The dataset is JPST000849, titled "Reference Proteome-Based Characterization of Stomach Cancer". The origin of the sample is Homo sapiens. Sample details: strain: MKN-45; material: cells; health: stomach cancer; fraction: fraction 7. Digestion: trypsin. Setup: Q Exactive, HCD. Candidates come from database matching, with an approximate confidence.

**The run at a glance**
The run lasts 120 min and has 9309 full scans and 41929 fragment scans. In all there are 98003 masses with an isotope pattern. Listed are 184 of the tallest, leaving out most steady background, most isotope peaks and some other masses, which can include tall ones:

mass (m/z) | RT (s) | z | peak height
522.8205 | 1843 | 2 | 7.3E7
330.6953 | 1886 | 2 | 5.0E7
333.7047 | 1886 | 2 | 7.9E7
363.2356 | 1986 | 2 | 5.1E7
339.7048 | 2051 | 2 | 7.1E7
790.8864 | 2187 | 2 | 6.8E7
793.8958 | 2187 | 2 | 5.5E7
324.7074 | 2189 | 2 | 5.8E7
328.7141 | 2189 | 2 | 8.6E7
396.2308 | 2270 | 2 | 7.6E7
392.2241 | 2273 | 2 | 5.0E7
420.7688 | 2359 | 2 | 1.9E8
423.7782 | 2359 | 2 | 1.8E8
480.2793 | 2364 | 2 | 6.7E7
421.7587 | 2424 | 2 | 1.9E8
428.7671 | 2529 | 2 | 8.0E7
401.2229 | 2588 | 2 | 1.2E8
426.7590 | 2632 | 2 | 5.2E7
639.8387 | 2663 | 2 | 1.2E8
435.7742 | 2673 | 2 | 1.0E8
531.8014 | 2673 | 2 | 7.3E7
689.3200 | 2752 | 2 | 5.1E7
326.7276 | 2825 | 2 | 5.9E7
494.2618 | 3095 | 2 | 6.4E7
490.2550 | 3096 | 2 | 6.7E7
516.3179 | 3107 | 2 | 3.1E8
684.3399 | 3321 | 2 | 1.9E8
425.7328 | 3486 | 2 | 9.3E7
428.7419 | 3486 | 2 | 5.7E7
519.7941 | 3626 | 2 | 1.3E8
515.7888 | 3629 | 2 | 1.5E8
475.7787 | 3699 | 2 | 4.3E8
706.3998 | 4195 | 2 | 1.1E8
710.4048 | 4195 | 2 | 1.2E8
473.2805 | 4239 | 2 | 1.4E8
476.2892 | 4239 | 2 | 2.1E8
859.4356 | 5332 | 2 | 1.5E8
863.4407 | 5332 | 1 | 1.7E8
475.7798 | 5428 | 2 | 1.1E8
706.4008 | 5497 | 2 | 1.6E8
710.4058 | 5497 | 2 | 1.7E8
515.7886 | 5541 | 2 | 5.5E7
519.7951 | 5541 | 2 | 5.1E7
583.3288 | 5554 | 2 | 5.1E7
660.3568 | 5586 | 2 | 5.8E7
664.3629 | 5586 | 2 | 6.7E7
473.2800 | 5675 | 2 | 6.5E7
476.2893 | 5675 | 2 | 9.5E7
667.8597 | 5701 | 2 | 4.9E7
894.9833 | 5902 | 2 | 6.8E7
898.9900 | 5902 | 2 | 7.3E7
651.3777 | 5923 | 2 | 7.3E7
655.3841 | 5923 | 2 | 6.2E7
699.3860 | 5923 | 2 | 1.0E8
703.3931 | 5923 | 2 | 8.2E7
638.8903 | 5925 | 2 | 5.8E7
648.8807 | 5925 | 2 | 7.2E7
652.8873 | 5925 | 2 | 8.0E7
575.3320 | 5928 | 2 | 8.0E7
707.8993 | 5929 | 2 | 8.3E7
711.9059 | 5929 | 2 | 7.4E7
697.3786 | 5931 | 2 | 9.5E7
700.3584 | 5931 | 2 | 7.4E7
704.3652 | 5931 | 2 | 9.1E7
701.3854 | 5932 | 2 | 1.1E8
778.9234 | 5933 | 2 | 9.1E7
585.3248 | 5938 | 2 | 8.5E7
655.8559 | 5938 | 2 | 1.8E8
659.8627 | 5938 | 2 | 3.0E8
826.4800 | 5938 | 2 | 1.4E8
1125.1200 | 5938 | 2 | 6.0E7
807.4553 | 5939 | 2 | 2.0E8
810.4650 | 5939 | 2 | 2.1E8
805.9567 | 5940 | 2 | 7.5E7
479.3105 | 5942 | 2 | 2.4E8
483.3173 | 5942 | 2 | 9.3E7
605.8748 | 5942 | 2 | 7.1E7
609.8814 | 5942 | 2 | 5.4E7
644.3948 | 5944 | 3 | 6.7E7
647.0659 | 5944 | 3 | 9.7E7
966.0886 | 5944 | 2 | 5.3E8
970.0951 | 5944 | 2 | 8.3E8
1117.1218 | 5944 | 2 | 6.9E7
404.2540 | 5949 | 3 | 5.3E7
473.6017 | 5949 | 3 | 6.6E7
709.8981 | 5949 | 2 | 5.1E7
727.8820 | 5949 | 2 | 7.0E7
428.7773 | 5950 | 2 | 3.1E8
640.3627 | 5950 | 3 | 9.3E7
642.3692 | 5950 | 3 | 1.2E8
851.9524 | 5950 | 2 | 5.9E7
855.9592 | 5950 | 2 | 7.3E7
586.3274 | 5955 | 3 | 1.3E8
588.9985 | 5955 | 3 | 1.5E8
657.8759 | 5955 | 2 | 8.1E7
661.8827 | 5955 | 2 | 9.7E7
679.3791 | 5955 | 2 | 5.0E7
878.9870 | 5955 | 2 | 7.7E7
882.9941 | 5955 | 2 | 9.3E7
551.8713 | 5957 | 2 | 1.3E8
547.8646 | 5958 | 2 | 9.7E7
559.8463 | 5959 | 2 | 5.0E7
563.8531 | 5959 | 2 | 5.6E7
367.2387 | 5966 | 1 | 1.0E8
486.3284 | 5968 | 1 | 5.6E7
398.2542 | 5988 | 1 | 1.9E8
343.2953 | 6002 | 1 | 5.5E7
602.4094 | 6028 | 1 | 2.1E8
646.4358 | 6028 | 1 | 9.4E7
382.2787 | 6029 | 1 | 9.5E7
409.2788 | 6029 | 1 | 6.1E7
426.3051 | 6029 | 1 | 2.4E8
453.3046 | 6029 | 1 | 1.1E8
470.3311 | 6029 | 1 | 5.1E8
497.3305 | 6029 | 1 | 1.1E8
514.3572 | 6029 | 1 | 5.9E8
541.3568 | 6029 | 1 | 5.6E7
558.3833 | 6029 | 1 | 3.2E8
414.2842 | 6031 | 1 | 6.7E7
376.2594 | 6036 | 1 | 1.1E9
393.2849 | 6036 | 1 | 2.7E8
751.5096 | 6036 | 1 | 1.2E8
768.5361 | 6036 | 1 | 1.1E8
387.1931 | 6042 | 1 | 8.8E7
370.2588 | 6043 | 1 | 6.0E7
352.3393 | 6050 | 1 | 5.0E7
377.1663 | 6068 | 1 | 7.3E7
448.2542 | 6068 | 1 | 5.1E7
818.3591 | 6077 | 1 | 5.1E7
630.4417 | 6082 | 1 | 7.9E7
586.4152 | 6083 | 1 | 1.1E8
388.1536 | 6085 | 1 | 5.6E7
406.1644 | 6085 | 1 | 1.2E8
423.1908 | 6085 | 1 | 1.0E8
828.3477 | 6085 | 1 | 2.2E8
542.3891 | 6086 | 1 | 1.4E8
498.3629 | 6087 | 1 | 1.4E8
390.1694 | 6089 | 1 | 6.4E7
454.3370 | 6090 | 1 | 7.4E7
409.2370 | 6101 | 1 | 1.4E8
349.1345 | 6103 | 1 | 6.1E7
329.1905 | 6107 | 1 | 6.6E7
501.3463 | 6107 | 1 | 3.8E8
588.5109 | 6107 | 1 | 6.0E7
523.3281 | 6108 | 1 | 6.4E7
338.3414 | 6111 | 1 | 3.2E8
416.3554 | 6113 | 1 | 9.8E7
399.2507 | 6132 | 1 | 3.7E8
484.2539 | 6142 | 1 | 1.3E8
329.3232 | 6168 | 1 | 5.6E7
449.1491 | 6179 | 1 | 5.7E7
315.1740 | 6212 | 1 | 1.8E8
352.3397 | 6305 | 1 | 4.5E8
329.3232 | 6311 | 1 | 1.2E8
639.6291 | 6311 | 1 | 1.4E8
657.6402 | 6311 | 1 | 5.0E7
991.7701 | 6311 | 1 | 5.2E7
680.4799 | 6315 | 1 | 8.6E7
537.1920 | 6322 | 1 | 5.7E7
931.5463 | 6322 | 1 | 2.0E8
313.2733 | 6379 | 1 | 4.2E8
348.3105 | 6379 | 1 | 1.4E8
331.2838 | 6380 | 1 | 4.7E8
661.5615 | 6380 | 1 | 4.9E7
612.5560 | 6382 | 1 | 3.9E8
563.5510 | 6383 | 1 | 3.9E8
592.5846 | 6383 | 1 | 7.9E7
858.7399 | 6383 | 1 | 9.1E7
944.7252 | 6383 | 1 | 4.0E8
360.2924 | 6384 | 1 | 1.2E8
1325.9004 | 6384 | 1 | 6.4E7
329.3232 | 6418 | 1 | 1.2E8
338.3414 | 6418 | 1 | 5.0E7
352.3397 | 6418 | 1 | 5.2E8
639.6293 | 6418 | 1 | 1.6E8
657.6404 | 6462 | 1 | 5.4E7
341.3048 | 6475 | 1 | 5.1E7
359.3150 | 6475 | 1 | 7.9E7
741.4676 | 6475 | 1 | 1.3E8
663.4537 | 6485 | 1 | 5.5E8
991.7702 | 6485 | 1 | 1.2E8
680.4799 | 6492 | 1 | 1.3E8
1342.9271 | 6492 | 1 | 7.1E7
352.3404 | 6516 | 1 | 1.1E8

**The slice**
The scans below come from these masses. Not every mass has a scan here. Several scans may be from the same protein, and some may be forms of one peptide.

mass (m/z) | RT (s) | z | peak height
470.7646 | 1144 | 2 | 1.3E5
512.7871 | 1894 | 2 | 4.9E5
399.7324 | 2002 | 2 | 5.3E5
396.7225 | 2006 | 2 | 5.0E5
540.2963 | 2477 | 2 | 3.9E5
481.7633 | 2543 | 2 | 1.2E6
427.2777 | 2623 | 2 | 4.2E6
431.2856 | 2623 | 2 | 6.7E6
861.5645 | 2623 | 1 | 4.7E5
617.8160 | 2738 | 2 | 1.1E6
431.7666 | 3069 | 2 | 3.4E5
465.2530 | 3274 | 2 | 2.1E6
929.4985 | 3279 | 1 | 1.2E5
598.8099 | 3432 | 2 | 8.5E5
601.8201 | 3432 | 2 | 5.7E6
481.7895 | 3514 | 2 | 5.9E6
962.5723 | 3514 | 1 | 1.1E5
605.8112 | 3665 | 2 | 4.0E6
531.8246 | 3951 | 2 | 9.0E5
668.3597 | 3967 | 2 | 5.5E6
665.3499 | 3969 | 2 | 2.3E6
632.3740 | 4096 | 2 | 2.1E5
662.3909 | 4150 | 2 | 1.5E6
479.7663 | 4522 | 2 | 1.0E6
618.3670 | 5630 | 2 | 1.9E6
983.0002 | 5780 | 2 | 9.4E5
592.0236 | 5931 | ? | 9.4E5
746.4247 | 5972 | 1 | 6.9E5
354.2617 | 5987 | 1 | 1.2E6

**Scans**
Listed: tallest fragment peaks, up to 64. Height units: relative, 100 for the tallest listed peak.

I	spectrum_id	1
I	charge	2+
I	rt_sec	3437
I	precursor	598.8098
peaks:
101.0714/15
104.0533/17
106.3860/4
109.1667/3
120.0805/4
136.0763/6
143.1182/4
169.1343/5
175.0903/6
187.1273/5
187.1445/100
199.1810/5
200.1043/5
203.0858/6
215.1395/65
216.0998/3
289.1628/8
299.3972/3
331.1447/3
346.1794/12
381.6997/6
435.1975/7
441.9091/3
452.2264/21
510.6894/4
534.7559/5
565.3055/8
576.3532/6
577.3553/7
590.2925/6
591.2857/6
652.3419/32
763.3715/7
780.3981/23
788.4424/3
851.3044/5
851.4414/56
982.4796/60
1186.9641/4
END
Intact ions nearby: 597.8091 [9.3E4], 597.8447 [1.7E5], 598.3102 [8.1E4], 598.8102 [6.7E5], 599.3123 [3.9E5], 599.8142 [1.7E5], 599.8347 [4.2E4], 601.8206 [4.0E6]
Fragment ions: 101.0714 -> imm. Q, 104.0533 -> imm. M, 136.0763 -> imm. Y, 175.0903 -> internal MA-CO, 187.1445 -> a2+, 200.1043 -> internal AQ, 203.0858 -> internal MA, 215.1395 -> b2+, 216.0998 -> internal QS, 289.1628 -> y3+, 331.1447 -> internal MAQ, 346.1794 -> b3+, 381.6997 -> y7-H2O++, 435.1975 -> y4-NH3+, 452.2264 -> y4+, 565.3055 -> y5+, 590.2925 -> precursor-NH3++, 652.3419 -> y6+, 763.3715 -> y7-NH3+, 780.3981 -> y7+, 851.4414 -> y8+, 982.4796 -> y9+
Best candidate: TLMAQSIYGGR 99%

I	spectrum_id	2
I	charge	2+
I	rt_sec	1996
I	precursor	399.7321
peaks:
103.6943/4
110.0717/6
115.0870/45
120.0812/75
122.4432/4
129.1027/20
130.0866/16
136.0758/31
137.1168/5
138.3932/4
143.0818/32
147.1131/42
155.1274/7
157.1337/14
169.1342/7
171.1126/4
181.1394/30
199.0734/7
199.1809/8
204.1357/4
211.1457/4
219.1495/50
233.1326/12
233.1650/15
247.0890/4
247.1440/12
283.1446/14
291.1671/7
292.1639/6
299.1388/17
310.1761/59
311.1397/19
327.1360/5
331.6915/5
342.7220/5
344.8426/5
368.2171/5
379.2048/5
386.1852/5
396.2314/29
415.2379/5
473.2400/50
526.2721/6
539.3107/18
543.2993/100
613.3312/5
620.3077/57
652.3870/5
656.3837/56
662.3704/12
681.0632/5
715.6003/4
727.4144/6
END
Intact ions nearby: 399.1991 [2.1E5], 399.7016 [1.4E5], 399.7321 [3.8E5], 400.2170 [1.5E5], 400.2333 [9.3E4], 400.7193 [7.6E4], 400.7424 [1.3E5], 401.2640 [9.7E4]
Fragment ions: 115.0870 -> a2+, 120.0812 -> imm. F, 143.0818 -> b2+, 181.1394 -> y1+, 379.2048 -> y3-NH3+, 396.2314 -> y3+, 526.2721 -> y4-NH3+, 543.2993 -> y4+, 656.3837 -> y5+, 727.4144 -> y6+
Best candidate: AALFNTR[Label:13C(6)] 99%

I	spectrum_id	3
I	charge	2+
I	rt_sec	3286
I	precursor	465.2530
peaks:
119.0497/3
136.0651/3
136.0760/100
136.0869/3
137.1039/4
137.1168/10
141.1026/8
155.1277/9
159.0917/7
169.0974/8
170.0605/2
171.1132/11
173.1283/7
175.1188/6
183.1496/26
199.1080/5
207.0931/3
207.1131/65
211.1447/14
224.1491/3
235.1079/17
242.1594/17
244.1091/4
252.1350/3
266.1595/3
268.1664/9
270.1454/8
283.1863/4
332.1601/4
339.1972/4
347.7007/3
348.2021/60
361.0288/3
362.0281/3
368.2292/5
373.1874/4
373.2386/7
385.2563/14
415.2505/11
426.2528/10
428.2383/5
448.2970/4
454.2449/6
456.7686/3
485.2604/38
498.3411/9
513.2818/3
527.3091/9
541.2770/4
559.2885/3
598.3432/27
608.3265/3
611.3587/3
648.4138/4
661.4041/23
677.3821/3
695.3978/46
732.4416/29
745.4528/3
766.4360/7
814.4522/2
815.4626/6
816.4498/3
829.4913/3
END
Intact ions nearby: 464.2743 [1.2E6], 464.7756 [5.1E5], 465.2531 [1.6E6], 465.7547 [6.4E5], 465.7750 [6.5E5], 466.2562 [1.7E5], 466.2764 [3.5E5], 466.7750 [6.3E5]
Fragment ions: 136.0760 -> imm. Y, 137.1168 -> y1-H2O+, 141.1026 -> internal AP-CO, 155.1277 -> y1+, 159.0917 -> imm. W, 169.0974 -> internal AP, 171.1132 -> internal LG, 183.1496 -> internal PL-CO, 207.1131 -> a2+, 211.1447 -> internal PL, 224.1491 -> y2-H2O+, 235.1079 -> b2+, 242.1594 -> y2+, 244.1091 -> internal GW, 268.1664 -> internal PLG, 332.1601 -> b3+, 339.1972 -> y6-H2O++, 348.2021 -> y6++, 428.2383 -> y3+, 454.2449 -> internal PLGW, 485.2604 -> y4+, 541.2770 -> internal PLGWS, 598.3432 -> y5+, 677.3821 -> y6-H2O+, 695.3978 -> y6+, 766.4360 -> y7+
Best candidate: YAPLGWSK[Label:13C(6)15N(2)] 99%

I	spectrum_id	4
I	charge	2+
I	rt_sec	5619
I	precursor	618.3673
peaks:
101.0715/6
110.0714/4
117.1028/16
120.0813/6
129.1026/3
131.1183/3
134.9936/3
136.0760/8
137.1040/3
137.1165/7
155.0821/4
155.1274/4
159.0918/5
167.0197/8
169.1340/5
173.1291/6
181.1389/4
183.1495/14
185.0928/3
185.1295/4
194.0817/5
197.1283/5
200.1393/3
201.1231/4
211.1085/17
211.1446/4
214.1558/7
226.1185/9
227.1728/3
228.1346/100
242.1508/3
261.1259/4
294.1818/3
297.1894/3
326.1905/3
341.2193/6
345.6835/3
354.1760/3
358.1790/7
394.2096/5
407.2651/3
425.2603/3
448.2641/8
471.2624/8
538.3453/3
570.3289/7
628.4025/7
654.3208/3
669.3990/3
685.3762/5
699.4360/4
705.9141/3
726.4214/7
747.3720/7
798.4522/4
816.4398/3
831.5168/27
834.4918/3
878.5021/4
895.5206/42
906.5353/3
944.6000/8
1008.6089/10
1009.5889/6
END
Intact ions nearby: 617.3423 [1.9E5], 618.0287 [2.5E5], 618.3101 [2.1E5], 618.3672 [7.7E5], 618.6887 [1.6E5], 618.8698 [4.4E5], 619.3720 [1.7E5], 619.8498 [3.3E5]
Fragment ions: 101.0715 -> imm. Q, 137.1165 -> y1-H2O+, 155.1274 -> y1+, 183.1495 -> internal IP-CO, 200.1393 -> a2+, 211.1085 -> b2-NH3+, 211.1446 -> internal IP, 214.1558 -> internal QI-CO, 228.1346 -> b2+, 242.1508 -> internal QI, 261.1259 -> internal IM[Oxidation], 326.1905 -> y3+, 341.2193 -> b3+, 358.1790 -> internal PIM[Oxidation], 425.2603 -> y4+, 448.2641 -> y8++, 471.2624 -> internal IPIM[Oxidation], 538.3453 -> y5+, 685.3762 -> y6+, 798.4522 -> y7+, 831.5168 -> y8-CH4SO+, 878.5021 -> y8-NH3+, 895.5206 -> y8+, 944.6000 -> y9-CH4SO+, 1008.6089 -> y9+
Best candidate: VQIPIM[Oxidation]LVGNK[Label:13C(6)15N(2)] 99%

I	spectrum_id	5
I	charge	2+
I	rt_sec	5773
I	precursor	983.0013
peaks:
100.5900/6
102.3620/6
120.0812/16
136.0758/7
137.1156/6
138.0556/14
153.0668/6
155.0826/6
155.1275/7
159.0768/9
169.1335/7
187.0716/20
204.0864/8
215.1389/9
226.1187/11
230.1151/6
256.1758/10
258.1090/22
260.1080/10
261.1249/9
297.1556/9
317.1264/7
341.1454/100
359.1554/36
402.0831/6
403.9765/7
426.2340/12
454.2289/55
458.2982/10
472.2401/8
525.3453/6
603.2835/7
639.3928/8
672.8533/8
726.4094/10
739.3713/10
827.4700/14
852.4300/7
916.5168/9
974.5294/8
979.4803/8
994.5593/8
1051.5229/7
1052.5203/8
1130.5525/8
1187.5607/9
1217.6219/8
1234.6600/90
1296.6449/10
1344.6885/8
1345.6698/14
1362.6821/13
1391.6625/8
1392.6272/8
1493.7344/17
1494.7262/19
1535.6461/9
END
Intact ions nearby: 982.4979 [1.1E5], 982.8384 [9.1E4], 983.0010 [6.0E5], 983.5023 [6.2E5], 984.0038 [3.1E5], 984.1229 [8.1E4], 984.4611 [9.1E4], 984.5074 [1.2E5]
Fragment ions: 120.0812 -> imm. F, 136.0758 -> imm. Y, 137.1156 -> y1-H2O+, 155.1275 -> y1+, 159.0768 -> a2+, 187.0716 -> b2+, 215.1389 -> internal TI, 226.1187 -> internal QP, 230.1151 -> a3+, 256.1758 -> y2+, 258.1090 -> b3+, 260.1080 -> internal MQ, 261.1249 -> internal PY, 341.1454 -> b4-H2O+, 359.1554 -> b4+, 454.2289 -> b5-H2O+, 472.2401 -> b5+, 525.3453 -> y5+, 603.2835 -> b6+, 639.3928 -> y6+, 672.8533 -> y12-H2O++, 827.4700 -> y8+, 974.5294 -> y9+, 1217.6219 -> y11-NH3+, 1234.6600 -> y11+, 1344.6885 -> y12-H2O+, 1345.6698 -> y12-NH3+, 1493.7344 -> y13+, 1494.7262 -> y13+ iso1
Best candidate: DAATIMQPYFTSNGLVTK[Label:13C(6)15N(2)] 99%

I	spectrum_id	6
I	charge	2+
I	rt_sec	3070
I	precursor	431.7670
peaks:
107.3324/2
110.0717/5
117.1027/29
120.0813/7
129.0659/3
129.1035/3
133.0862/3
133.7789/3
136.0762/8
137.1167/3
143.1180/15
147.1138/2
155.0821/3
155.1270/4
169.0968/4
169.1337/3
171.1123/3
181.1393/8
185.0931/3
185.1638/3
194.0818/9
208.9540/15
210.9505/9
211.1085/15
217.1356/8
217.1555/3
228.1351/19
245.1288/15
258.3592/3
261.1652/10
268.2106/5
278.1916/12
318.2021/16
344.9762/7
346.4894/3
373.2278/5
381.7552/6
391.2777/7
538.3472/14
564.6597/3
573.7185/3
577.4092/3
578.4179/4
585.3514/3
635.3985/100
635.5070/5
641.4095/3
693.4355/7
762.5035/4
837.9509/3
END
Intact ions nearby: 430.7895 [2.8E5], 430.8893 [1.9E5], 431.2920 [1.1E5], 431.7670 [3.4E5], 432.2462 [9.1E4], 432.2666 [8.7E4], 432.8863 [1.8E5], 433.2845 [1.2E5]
Fragment ions: 120.0813 -> imm. F, 181.1393 -> y1+, 211.1085 -> b2-NH3+, 217.1356 -> internal PF-CO, 228.1351 -> b2+, 245.1288 -> internal PF, 261.1652 -> y2-NH3+, 278.1916 -> y2+, 318.2021 -> y5++, 391.2777 -> y3+, 538.3472 -> y4+, 635.3985 -> y5+
Best candidate: VQPFLPR[Label:13C(6)] 99%

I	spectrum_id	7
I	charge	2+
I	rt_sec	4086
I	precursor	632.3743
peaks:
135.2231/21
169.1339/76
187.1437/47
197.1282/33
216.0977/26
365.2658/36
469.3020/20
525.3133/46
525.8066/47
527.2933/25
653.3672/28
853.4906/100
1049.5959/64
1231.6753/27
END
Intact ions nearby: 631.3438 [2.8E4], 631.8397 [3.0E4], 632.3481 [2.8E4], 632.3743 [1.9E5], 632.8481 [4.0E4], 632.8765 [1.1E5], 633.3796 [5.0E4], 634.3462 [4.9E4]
Fragment ions: 187.1437 -> a2+, 197.1282 -> b2-H2O+, 365.2658 -> y3+, 525.3133 -> y10++, 653.3672 -> y6+, 853.4906 -> y8+, 1049.5959 -> y10+
Best candidate: LTPVSLSNSPIK[Label:13C(6)15N(2)] 90%

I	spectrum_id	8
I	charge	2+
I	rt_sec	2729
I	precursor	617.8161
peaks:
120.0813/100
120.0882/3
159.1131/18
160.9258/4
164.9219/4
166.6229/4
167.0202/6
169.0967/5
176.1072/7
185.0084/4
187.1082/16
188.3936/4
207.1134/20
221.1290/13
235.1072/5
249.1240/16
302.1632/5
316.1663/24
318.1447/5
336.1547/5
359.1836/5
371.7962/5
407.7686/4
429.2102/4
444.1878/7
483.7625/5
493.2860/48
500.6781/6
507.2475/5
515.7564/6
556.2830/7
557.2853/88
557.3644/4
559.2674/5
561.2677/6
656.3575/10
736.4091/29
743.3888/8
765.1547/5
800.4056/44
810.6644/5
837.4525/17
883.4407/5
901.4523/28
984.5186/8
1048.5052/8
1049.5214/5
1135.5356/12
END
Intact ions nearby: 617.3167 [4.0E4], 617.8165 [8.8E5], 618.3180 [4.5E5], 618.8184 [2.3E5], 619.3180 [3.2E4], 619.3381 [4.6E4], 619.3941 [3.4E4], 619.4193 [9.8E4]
Fragment ions: 120.0813 -> imm. F, 159.1131 -> a2+, 169.0967 -> b2-H2O+, 187.1082 -> b2+, 207.1134 -> internal SF-CO, 221.1290 -> internal FT-CO, 235.1072 -> internal SF, 249.1240 -> internal FT, 302.1632 -> y2+, 316.1663 -> b3-H2O+, 318.1447 -> internal SFT-H2O, 336.1547 -> internal SFT, 359.1836 -> y3+, 493.2860 -> y5-CH4SO+, 515.7564 -> y10-H2O++, 557.2853 -> y5+, 559.2674 -> y11-H2O++, 561.2677 -> b6-H2O+, 656.3575 -> y6+, 736.4091 -> y8-CH4SO+, 743.3888 -> y7+, 800.4056 -> y8+, 837.4525 -> y9-CH4SO+, 883.4407 -> y9-H2O+, 901.4523 -> y9+, 984.5186 -> y10-CH4SO+
Best candidate: VSFTGSVPTGM[Oxidation]K[Label:13C(6)15N(2)] 99%

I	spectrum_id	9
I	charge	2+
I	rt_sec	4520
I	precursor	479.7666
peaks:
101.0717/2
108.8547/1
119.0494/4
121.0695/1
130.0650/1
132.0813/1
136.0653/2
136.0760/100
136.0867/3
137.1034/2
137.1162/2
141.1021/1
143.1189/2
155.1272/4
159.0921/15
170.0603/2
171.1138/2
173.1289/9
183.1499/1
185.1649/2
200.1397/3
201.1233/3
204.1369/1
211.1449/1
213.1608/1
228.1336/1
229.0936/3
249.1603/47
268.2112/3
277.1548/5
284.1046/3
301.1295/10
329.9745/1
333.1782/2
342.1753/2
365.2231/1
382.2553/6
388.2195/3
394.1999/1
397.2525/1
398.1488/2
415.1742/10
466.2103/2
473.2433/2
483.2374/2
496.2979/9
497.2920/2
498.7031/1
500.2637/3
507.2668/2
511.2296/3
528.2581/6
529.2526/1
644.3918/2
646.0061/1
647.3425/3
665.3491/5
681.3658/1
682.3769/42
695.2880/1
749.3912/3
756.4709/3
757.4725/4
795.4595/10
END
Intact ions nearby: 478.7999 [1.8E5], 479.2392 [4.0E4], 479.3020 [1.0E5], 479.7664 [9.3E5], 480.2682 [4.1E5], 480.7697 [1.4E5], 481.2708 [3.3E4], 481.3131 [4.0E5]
Fragment ions: 136.0760 -> imm. Y, 137.1162 -> y1-H2O+, 155.1272 -> y1+, 159.0921 -> imm. W, 200.1397 -> internal NI-CO, 228.1336 -> internal NI, 229.0936 -> internal NN, 249.1603 -> a2+, 268.2112 -> y2+, 277.1548 -> b2+, 301.1295 -> internal WN, 333.1782 -> y5-NH3++, 342.1753 -> internal NNI, 382.2553 -> y3+, 415.1742 -> internal WNN, 496.2979 -> y4+, 528.2581 -> internal LWNN, 665.3491 -> y5-NH3+, 682.3769 -> y5+, 795.4595 -> y6+
Best candidate: YLWNNIK[Label:13C(6)15N(2)] 99%

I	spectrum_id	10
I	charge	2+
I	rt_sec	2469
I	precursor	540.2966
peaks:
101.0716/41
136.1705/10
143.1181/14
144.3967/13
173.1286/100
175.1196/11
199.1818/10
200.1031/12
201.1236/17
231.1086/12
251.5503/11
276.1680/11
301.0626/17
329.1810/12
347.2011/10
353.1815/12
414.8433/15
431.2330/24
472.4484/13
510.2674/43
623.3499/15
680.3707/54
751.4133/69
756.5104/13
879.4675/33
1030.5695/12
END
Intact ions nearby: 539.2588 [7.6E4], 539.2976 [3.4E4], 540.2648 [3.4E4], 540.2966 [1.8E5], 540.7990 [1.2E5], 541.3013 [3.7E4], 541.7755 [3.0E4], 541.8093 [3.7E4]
Fragment ions: 101.0716 -> imm. Q, 173.1286 -> a2+, 175.1196 -> y1+, 200.1031 -> internal QA, 201.1236 -> b2+, 276.1680 -> y2+, 329.1810 -> b3+, 347.2011 -> y3+, 431.2330 -> y8-H2O++, 510.2674 -> y4+, 623.3499 -> y5+, 680.3707 -> y6+, 751.4133 -> y7+, 879.4675 -> y8+
Best candidate: SIQAGIYATR 99%

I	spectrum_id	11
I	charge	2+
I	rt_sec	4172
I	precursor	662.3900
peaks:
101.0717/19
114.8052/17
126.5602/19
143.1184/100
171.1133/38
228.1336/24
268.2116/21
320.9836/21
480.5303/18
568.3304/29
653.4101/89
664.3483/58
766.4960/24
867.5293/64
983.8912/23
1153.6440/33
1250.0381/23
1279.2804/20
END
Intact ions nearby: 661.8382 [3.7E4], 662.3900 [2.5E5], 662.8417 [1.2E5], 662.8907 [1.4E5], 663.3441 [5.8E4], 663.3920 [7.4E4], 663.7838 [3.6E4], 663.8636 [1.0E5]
Fragment ions: 101.0717 -> imm. Q, 143.1184 -> a2+, 171.1133 -> b2+, 228.1336 -> b3+, 268.2116 -> y2+, 568.3304 -> y12-H2O++, 653.4101 -> y7+, 766.4960 -> y8+, 867.5293 -> y9+, 1153.6440 -> y12+
Best candidate: AVGTQTLSGAGLLK[Label:13C(6)15N(2)] 90%

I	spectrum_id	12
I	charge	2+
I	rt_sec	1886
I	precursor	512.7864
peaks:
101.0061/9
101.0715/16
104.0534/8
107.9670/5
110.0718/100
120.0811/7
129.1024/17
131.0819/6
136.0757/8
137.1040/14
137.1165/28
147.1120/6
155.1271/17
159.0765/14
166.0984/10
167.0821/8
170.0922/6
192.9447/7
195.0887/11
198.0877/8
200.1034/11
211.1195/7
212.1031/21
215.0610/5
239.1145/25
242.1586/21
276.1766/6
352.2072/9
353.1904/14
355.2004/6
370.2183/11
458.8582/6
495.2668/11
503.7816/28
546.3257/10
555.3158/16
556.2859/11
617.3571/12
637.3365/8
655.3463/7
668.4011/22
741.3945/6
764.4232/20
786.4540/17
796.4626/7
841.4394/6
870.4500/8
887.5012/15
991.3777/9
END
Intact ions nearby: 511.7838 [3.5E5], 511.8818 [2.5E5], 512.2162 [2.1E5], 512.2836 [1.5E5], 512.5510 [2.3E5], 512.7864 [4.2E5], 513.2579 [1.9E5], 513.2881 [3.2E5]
Fragment ions: 101.0715 -> imm. Q, 110.0718 -> imm. H, 120.0811 -> imm. F, 137.1165 -> y1-H2O+, 155.1271 -> y1+, 211.1195 -> a2+, 239.1145 -> b2+, 242.1586 -> y2+, 352.2072 -> y3-H2O+, 353.1904 -> y3-NH3+, 370.2183 -> y3+, 503.7816 -> precursor-H2O++, 556.2859 -> b5+, 637.3365 -> b6-H2O+, 655.3463 -> b6+, 786.4540 -> y7+, 870.4500 -> b8+, 887.5012 -> y8+
Best candidate: HTFGLVQSK[Label:13C(6)15N(2)] 99%

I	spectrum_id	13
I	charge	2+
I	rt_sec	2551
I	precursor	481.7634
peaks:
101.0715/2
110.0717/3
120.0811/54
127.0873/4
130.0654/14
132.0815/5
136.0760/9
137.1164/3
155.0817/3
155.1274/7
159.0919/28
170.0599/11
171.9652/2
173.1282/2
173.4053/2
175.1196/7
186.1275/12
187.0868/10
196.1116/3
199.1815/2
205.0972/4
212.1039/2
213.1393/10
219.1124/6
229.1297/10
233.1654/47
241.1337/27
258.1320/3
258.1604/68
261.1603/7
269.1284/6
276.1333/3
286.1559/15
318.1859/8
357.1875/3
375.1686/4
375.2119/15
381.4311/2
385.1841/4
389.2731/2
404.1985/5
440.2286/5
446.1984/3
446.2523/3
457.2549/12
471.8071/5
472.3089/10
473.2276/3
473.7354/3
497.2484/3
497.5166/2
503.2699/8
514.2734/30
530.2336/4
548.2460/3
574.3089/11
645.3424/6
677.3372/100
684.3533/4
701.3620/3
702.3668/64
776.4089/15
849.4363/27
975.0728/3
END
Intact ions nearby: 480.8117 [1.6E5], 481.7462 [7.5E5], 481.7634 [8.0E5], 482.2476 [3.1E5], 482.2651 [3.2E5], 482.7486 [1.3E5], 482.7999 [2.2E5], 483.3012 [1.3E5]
Fragment ions: 120.0811 -> imm. F, 136.0760 -> imm. Y, 137.1164 -> y1-H2O+, 155.1274 -> y1+, 233.1654 -> a2+, 261.1603 -> b2+, 276.1333 -> internal FGA, 318.1859 -> b3+, 375.2119 -> y3+, 446.2523 -> y4+, 503.2699 -> y5+, 574.3089 -> y6+, 645.3424 -> b8+, 702.3668 -> y8+, 849.4363 -> y9+
Best candidate: IFGAAGAGYK[Label:13C(6)15N(2)] 99%

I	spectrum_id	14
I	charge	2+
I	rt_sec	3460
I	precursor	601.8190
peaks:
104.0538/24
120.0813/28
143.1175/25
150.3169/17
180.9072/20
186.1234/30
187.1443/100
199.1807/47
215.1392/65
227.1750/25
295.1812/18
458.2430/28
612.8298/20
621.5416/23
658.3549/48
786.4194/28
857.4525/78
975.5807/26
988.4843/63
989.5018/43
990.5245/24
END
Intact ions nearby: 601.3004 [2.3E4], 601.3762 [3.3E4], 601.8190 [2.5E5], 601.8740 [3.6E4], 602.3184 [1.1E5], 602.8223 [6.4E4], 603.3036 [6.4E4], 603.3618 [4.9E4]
Relative to scan 1, the neutral mass is about 6.02 Da heavier. Recurring here: scan 1's b2+. Moved by the same mass: scan 1's y3+ to 295.1812, y4+ to 458.2430, y6+ to 658.3549, y7+ to 786.4194, y8+ to 857.4525.
Fragment ions: 104.0538 -> imm. M, 187.1443 -> a2+, 215.1392 -> b2+, 295.1812 -> y3+, 458.2430 -> y4+, 658.3549 -> y6+, 786.4194 -> y7+, 857.4525 -> y8+, 988.4843 -> y9+
Best candidate: TLMAQSIYGGR[Label:13C(6)] 99%

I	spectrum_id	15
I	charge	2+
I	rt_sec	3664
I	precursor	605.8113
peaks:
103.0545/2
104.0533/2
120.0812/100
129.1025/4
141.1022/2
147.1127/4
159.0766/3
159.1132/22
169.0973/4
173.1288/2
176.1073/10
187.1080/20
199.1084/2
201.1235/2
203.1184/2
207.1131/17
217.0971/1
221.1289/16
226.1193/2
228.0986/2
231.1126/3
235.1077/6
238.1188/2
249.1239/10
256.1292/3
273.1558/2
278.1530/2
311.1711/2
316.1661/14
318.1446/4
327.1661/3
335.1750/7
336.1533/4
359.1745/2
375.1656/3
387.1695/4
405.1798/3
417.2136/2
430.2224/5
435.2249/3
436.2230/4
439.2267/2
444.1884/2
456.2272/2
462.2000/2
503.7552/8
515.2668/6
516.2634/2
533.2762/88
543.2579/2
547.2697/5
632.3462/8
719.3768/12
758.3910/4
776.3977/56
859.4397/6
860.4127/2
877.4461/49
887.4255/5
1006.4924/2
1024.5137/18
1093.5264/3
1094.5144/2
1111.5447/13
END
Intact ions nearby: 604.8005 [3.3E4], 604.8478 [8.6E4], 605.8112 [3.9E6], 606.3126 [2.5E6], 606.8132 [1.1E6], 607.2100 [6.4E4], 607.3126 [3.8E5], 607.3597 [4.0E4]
Against scan 8, this peptide measures about 24.01 Da lighter. Shared peaks include that scan's b2+. Shifted by that mass: that scan's y2+ to 278.1530, y3+ to 335.1750, y5+ to 533.2762, y6+ to 632.3462, y7+ to 719.3768.
Fragment ions: 104.0533 -> imm. M, 120.0812 -> imm. F, 129.1025 -> y1-H2O+, 147.1127 -> y1+, 159.0766 -> internal TG, 159.1132 -> a2+, 169.0973 -> b2-H2O+, 187.1080 -> b2+, 199.1084 -> internal PT, 207.1131 -> internal SF-CO, 217.0971 -> internal SF-H2O, 221.1289 -> internal FT-CO, 231.1126 -> internal FT-H2O, 235.1077 -> internal SF, 238.1188 -> internal PTG-H2O, 249.1239 -> internal FT, 256.1292 -> internal PTG, 278.1530 -> y2+, 316.1661 -> b3-H2O+, 318.1446 -> y3-NH3+, 335.1750 -> y3+, 336.1533 -> internal SFT, 387.1695 -> internal PTGM, 417.2136 -> b4-H2O+, 430.2224 -> y9-H2O++, 435.2249 -> b4+, 436.2230 -> y4+, 439.2267 -> y9++, 503.7552 -> y10-H2O++, 515.2668 -> y5-H2O+, 533.2762 -> y5+, 547.2697 -> y11-H2O++, 632.3462 -> y6+, 719.3768 -> y7+, 758.3910 -> y8-H2O+, 776.3977 -> y8+, 859.4397 -> y9-H2O+, 860.4127 -> y9-NH3+, 877.4461 -> y9+, 1024.5137 -> y10+, 1093.5264 -> y11-H2O+, 1094.5144 -> y11-NH3+, 1111.5447 -> y11+
Best candidate: VSFTGSVPTGMK 99%

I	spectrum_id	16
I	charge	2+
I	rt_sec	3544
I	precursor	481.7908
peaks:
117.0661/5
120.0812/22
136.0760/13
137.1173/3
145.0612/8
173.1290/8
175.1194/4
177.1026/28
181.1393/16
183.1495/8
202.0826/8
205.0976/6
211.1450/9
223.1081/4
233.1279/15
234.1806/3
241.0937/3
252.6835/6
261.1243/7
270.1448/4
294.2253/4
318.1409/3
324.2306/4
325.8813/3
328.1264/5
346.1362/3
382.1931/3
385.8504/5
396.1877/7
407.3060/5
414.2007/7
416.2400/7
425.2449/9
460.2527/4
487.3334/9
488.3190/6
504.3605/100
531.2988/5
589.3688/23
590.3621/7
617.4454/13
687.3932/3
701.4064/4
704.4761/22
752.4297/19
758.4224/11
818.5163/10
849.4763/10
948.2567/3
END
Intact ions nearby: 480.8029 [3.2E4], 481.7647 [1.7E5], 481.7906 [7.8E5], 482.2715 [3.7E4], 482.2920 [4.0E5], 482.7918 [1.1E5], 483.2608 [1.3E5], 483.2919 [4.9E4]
Fragment ions: 117.0661 -> a2+, 145.0612 -> b2+, 181.1393 -> y1+, 183.1495 -> internal LP-CO, 202.0826 -> internal SN, 211.1450 -> internal LP, 241.0937 -> b3-H2O+, 252.6835 -> y4++, 294.2253 -> y2+, 318.1409 -> a4+, 324.2306 -> internal LPL, 328.1264 -> b4-H2O+, 346.1362 -> b4+, 407.3060 -> y3+, 487.3334 -> y4-NH3+, 504.3605 -> y4+, 617.4454 -> y5+, 704.4761 -> y6+, 818.5163 -> y7+
Best candidate: GSNSLPLLR[Label:13C(6)] 99%

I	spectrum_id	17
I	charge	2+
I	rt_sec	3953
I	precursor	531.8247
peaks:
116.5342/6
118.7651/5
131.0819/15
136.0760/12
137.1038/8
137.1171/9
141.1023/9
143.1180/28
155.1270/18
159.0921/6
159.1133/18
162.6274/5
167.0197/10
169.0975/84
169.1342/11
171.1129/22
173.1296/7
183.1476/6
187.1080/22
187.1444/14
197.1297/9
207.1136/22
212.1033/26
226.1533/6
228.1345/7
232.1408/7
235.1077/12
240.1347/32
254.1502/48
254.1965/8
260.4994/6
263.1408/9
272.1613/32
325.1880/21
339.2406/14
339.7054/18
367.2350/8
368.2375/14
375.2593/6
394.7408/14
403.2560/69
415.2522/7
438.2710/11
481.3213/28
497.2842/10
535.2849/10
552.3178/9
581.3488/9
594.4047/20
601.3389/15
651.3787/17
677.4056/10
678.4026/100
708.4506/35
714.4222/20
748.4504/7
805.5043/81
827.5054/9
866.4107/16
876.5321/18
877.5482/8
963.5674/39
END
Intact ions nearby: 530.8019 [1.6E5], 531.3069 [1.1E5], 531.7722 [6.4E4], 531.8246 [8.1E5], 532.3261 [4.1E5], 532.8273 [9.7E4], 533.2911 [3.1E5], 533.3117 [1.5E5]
Fragment ions: 137.1171 -> y1-H2O+, 155.1270 -> y1+, 159.1133 -> a2+, 169.0975 -> b2-H2O+, 187.1080 -> b2+, 212.1033 -> internal PN, 228.1345 -> internal NL, 240.1347 -> b3-H2O+, 254.1965 -> y2+, 325.1880 -> internal PNL, 368.2375 -> y3+, 394.7408 -> y7-NH3++, 403.2560 -> y7++, 438.2710 -> internal PNLL, 481.3213 -> y4+, 552.3178 -> internal PNLLN, 594.4047 -> y5+, 651.3787 -> internal PNLLNV, 677.4056 -> b7-H2O+, 708.4506 -> y6+, 805.5043 -> y7+, 876.5321 -> y8+, 963.5674 -> y9+
Best candidate: VSAPNLLNVK[Label:13C(6)15N(2)] 99%

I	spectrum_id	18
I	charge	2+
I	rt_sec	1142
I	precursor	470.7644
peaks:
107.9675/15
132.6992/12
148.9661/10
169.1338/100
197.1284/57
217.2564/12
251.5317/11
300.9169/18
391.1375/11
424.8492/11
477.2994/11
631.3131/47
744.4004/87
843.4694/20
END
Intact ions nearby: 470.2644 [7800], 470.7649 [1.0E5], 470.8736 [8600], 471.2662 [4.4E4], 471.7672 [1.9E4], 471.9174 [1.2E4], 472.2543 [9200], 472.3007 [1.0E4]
Fragment ions: 169.1338 -> a2+, 197.1284 -> b2+, 631.3131 -> y6+, 744.4004 -> y7+, 843.4694 -> y8+
Best candidate: PVINSTPGR 85%

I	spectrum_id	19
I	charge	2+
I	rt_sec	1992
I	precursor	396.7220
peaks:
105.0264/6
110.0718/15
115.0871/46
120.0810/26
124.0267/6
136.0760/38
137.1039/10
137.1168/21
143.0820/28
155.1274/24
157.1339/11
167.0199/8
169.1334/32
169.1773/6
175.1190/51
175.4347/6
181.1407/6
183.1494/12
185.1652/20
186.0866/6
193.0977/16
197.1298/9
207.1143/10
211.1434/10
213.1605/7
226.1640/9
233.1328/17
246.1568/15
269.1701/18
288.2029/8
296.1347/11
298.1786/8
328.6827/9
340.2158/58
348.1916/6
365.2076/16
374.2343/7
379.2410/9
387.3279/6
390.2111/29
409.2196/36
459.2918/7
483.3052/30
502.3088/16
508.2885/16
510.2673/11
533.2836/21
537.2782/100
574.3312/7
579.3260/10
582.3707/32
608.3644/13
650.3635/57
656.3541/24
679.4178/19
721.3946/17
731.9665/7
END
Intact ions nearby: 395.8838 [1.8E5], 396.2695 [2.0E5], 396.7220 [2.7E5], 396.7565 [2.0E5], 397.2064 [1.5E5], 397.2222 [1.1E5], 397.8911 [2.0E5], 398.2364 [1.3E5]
Relative to scan 2, this peptide measures about 6.02 Da lighter. The peaks in common include scan 2's b2+. Shifted by that mass: that scan's y1+ to 175.1190, y3+ to 390.2111, y4+ to 537.2782, y5+ to 650.3635, y6+ to 721.3946.
Fragment ions: 115.0871 -> a2+, 120.0810 -> imm. F, 143.0820 -> b2+, 175.1190 -> y1+, 390.2111 -> y3+, 537.2782 -> y4+, 650.3635 -> y5+, 721.3946 -> y6+
Best candidate: AALFNTR 95%

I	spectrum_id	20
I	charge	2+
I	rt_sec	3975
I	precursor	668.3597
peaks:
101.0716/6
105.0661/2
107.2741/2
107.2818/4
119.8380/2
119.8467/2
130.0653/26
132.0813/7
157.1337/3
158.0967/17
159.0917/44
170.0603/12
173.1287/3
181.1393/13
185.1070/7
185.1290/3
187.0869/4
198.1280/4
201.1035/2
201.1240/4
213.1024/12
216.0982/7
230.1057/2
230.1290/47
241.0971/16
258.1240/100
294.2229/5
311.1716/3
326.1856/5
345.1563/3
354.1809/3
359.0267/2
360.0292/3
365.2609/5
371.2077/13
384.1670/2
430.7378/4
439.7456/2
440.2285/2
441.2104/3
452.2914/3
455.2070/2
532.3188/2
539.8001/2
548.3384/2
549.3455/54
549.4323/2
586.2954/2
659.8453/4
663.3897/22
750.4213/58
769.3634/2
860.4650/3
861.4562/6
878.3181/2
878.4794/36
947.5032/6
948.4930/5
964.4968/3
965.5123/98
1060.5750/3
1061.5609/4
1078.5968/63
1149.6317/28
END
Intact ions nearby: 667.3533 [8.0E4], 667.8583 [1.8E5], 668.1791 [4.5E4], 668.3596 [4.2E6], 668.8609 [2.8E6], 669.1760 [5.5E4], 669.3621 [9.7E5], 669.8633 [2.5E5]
Fragment ions: 101.0716 -> imm. Q, 157.1337 -> internal AL-CO, 159.0917 -> imm. W, 173.1287 -> internal LS-CO, 181.1393 -> y1+, 185.1290 -> internal AL, 201.1240 -> internal LS, 216.0982 -> internal SQ, 230.1290 -> a2+, 258.1240 -> b2+, 294.2229 -> y2+, 365.2609 -> y3+, 371.2077 -> b3+, 430.7378 -> y8-H2O++, 439.7456 -> y8++, 440.2285 -> b4-H2O+, 452.2914 -> y4+, 532.3188 -> y5-NH3+, 539.8001 -> y10++, 549.3455 -> y5+, 586.2954 -> b5+, 659.8453 -> precursor-NH3++, 663.3897 -> y6+, 750.4213 -> y7+, 769.3634 -> b7-H2O+, 860.4650 -> y8-H2O+, 861.4562 -> y8-NH3+, 878.4794 -> y8+, 947.5032 -> y9-H2O+, 948.4930 -> y9-NH3+, 965.5123 -> y9+, 1061.5609 -> y10-NH3+, 1078.5968 -> y10+, 1149.6317 -> y11+
Best candidate: WALSQSNPSALR[Label:13C(6)] 99%

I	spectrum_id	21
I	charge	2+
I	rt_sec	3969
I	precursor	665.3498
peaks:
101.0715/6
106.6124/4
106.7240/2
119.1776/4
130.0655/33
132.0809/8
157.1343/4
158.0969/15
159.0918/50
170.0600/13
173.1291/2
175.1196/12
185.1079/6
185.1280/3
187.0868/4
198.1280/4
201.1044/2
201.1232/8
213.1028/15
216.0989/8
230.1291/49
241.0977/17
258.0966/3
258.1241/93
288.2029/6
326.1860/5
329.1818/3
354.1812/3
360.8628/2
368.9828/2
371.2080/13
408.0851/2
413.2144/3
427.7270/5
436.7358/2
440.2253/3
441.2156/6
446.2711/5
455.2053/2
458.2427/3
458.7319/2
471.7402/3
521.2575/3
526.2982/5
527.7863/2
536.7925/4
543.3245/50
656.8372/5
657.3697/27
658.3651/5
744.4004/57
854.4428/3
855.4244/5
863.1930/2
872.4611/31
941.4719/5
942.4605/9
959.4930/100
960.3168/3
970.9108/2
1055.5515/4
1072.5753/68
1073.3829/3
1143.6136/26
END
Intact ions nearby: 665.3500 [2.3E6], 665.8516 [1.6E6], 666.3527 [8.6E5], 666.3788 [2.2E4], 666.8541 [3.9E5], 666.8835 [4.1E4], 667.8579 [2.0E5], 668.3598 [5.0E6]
Relative to scan 20, this peptide measures about 6.02 Da lighter. The peaks in common include scan 20's b2+ and b3+. Shifted by that mass: scan 20's y1+ to 175.1196, y2+ to 288.2029, y4+ to 446.2711, y5+ to 543.3245, y6+ to 657.3697.
Fragment ions: 101.0715 -> imm. Q, 157.1343 -> internal AL-CO, 159.0918 -> imm. W, 173.1291 -> internal LS-CO, 175.1196 -> y1+, 185.1280 -> internal AL, 201.1232 -> internal LS, 216.0989 -> internal SQ, 230.1291 -> a2+, 258.1241 -> b2+, 288.2029 -> y2+, 329.1818 -> internal LSQ, 371.2080 -> b3+, 427.7270 -> y8-H2O++, 436.7358 -> y8++, 440.2253 -> b4-H2O+, 446.2711 -> y4+, 458.2427 -> b4+, 471.7402 -> y9-NH3++, 526.2982 -> y5-NH3+, 527.7863 -> y10-H2O++, 536.7925 -> y10++, 543.3245 -> y5+, 656.8372 -> precursor-NH3++, 657.3697 -> y6+, 744.4004 -> y7+, 854.4428 -> y8-H2O+, 872.4611 -> y8+, 942.4605 -> y9-NH3+, 959.4930 -> y9+, 1055.5515 -> y10-NH3+, 1072.5753 -> y10+, 1143.6136 -> y11+
Best candidate: WALSQSNPSALR 99%

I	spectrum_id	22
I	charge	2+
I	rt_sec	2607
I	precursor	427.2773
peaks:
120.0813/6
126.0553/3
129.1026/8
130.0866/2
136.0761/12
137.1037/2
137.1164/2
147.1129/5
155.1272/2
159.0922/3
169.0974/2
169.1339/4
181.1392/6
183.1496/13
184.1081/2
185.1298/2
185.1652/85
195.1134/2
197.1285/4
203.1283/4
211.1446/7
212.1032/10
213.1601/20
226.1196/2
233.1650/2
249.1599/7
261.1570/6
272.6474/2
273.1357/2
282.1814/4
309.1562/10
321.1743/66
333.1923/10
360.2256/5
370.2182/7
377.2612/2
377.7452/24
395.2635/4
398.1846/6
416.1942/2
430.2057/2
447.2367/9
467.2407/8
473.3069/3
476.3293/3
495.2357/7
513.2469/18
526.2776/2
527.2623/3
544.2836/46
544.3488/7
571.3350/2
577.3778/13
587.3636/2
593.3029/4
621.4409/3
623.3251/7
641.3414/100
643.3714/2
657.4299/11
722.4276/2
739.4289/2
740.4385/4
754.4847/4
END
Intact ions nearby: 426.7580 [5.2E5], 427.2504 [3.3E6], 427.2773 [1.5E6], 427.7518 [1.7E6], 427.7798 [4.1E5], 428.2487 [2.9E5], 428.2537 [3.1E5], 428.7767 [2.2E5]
Fragment ions: 129.1026 -> y1-H2O+, 130.0866 -> y1-NH3+, 147.1129 -> y1+, 169.1339 -> a2+, 197.1285 -> b2+, 261.1570 -> y2+, 360.2256 -> y3+, 377.7452 -> y7++, 473.3069 -> y4+, 476.3293 -> b5-H2O+, 544.3488 -> y5+, 657.4299 -> y6+, 754.4847 -> y7+
Best candidate: VPLAIVNK 90%

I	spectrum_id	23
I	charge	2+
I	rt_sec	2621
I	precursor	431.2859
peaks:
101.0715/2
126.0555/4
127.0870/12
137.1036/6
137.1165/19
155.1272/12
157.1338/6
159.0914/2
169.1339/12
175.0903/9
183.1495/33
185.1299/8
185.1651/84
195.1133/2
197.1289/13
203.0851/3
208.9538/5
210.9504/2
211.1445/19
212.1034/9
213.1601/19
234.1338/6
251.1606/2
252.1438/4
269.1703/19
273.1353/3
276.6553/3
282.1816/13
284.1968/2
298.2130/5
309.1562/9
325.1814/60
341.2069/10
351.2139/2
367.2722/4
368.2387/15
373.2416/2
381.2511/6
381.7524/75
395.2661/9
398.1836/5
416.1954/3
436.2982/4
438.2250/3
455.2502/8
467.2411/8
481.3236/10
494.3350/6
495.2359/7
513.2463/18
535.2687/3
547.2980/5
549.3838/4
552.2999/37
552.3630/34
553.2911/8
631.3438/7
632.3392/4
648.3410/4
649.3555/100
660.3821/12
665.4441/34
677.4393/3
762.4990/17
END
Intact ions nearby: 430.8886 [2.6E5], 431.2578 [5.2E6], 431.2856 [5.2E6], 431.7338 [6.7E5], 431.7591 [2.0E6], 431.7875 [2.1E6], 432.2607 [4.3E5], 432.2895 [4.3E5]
Against scan 22, this peptide measures about 8.02 Da heavier. Shared peaks include that scan's b2+. Moved by the same mass: that scan's y1+ to 155.1272, y2+ to 269.1703, y3+ to 368.2387, y4+ to 481.3236, y5+ to 552.3630.
Fragment ions: 137.1165 -> y1-H2O+, 155.1272 -> y1+, 169.1339 -> a2+, 197.1289 -> b2+, 251.1606 -> y2-H2O+, 252.1438 -> y2-NH3+, 269.1703 -> y2+, 282.1816 -> internal PLA, 284.1968 -> internal AIV, 298.2130 -> internal LAI, 351.2139 -> y3-NH3+, 368.2387 -> y3+, 373.2416 -> y7-NH3++, 381.2511 -> b4+, 381.7524 -> y7++, 395.2661 -> internal PLAI, 481.3236 -> y4+, 494.3350 -> b5+, 552.3630 -> y5+, 665.4441 -> y6+, 762.4990 -> y7+
Best candidate: VPLAIVNK[Label:13C(6)15N(2)] 99%

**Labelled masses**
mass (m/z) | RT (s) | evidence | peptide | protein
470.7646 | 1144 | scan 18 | PVINSTPGR | -
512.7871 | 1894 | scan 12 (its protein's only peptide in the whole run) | HTFGLVQSK[Label:13C(6)15N(2)] | TMEM205 (rests on one peptide)
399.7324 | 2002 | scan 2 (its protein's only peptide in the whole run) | AALFNTR[Label:13C(6)] | EXOSC7 (rests on one peptide)
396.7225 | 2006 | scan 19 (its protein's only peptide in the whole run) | AALFNTR | EXOSC7 (rests on one peptide)
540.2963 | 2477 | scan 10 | SIQAGIYATR | SORD
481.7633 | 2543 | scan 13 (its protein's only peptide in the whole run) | IFGAAGAGYK[Label:13C(6)15N(2)] | INPP1 (rests on one peptide)
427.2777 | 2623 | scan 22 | VPLAIVNK | DYNC1H1
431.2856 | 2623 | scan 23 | VPLAIVNK[Label:13C(6)15N(2)] | DYNC1H1
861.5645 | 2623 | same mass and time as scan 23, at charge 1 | VPLAIVNK[Label:13C(6)15N(2)] | DYNC1H1
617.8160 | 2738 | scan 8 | VSFTGSVPTGM[Oxidation]K[Label:13C(6)15N(2)] | ALDH9A1
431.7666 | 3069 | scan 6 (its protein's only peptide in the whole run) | VQPFLPR[Label:13C(6)] | DDX51 (rests on one peptide)
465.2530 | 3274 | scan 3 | YAPLGWSK[Label:13C(6)15N(2)] | DYNC1H1
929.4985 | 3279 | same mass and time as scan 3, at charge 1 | YAPLGWSK[Label:13C(6)15N(2)] | DYNC1H1
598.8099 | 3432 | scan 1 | TLMAQSIYGGR | DYNC1H1
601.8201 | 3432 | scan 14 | TLMAQSIYGGR[Label:13C(6)] | DYNC1H1
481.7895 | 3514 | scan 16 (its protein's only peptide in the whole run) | GSNSLPLLR[Label:13C(6)] | TMEM33 (rests on one peptide)
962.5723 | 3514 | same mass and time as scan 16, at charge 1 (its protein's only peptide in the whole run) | GSNSLPLLR[Label:13C(6)] | TMEM33 (rests on one peptide)
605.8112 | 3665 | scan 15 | VSFTGSVPTGMK | ALDH9A1
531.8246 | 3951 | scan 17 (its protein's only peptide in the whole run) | VSAPNLLNVK[Label:13C(6)15N(2)] | NEMF (rests on one peptide)
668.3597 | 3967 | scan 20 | WALSQSNPSALR[Label:13C(6)] | VCP
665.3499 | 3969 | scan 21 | WALSQSNPSALR | VCP
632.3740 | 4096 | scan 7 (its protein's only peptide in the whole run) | LTPVSLSNSPIK[Label:13C(6)15N(2)] | ATRX (rests on one peptide)
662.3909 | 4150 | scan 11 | AVGTQTLSGAGLLK[Label:13C(6)15N(2)] | SNX1
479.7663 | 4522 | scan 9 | YLWNNIK[Label:13C(6)15N(2)] | CAPNS1 (or a close relative)
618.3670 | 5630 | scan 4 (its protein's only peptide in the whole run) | VQIPIM[Oxidation]LVGNK[Label:13C(6)15N(2)] | RHEB (rests on one peptide)
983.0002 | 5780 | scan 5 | DAATIMQPYFTSNGLVTK[Label:13C(6)15N(2)] | DYNC1H1
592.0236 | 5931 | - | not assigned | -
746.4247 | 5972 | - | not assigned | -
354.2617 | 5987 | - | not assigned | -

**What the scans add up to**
- Scans 1, 3, 5, 14, 22 and 23: 4 peptides of Cytoplasmic dynein 1 heavy chain 1 (DYNC1H1, Q14204). These scans cover residues 760-767, 2418-2435, 4196-4203 and 4245-4255 of its 4646 residues.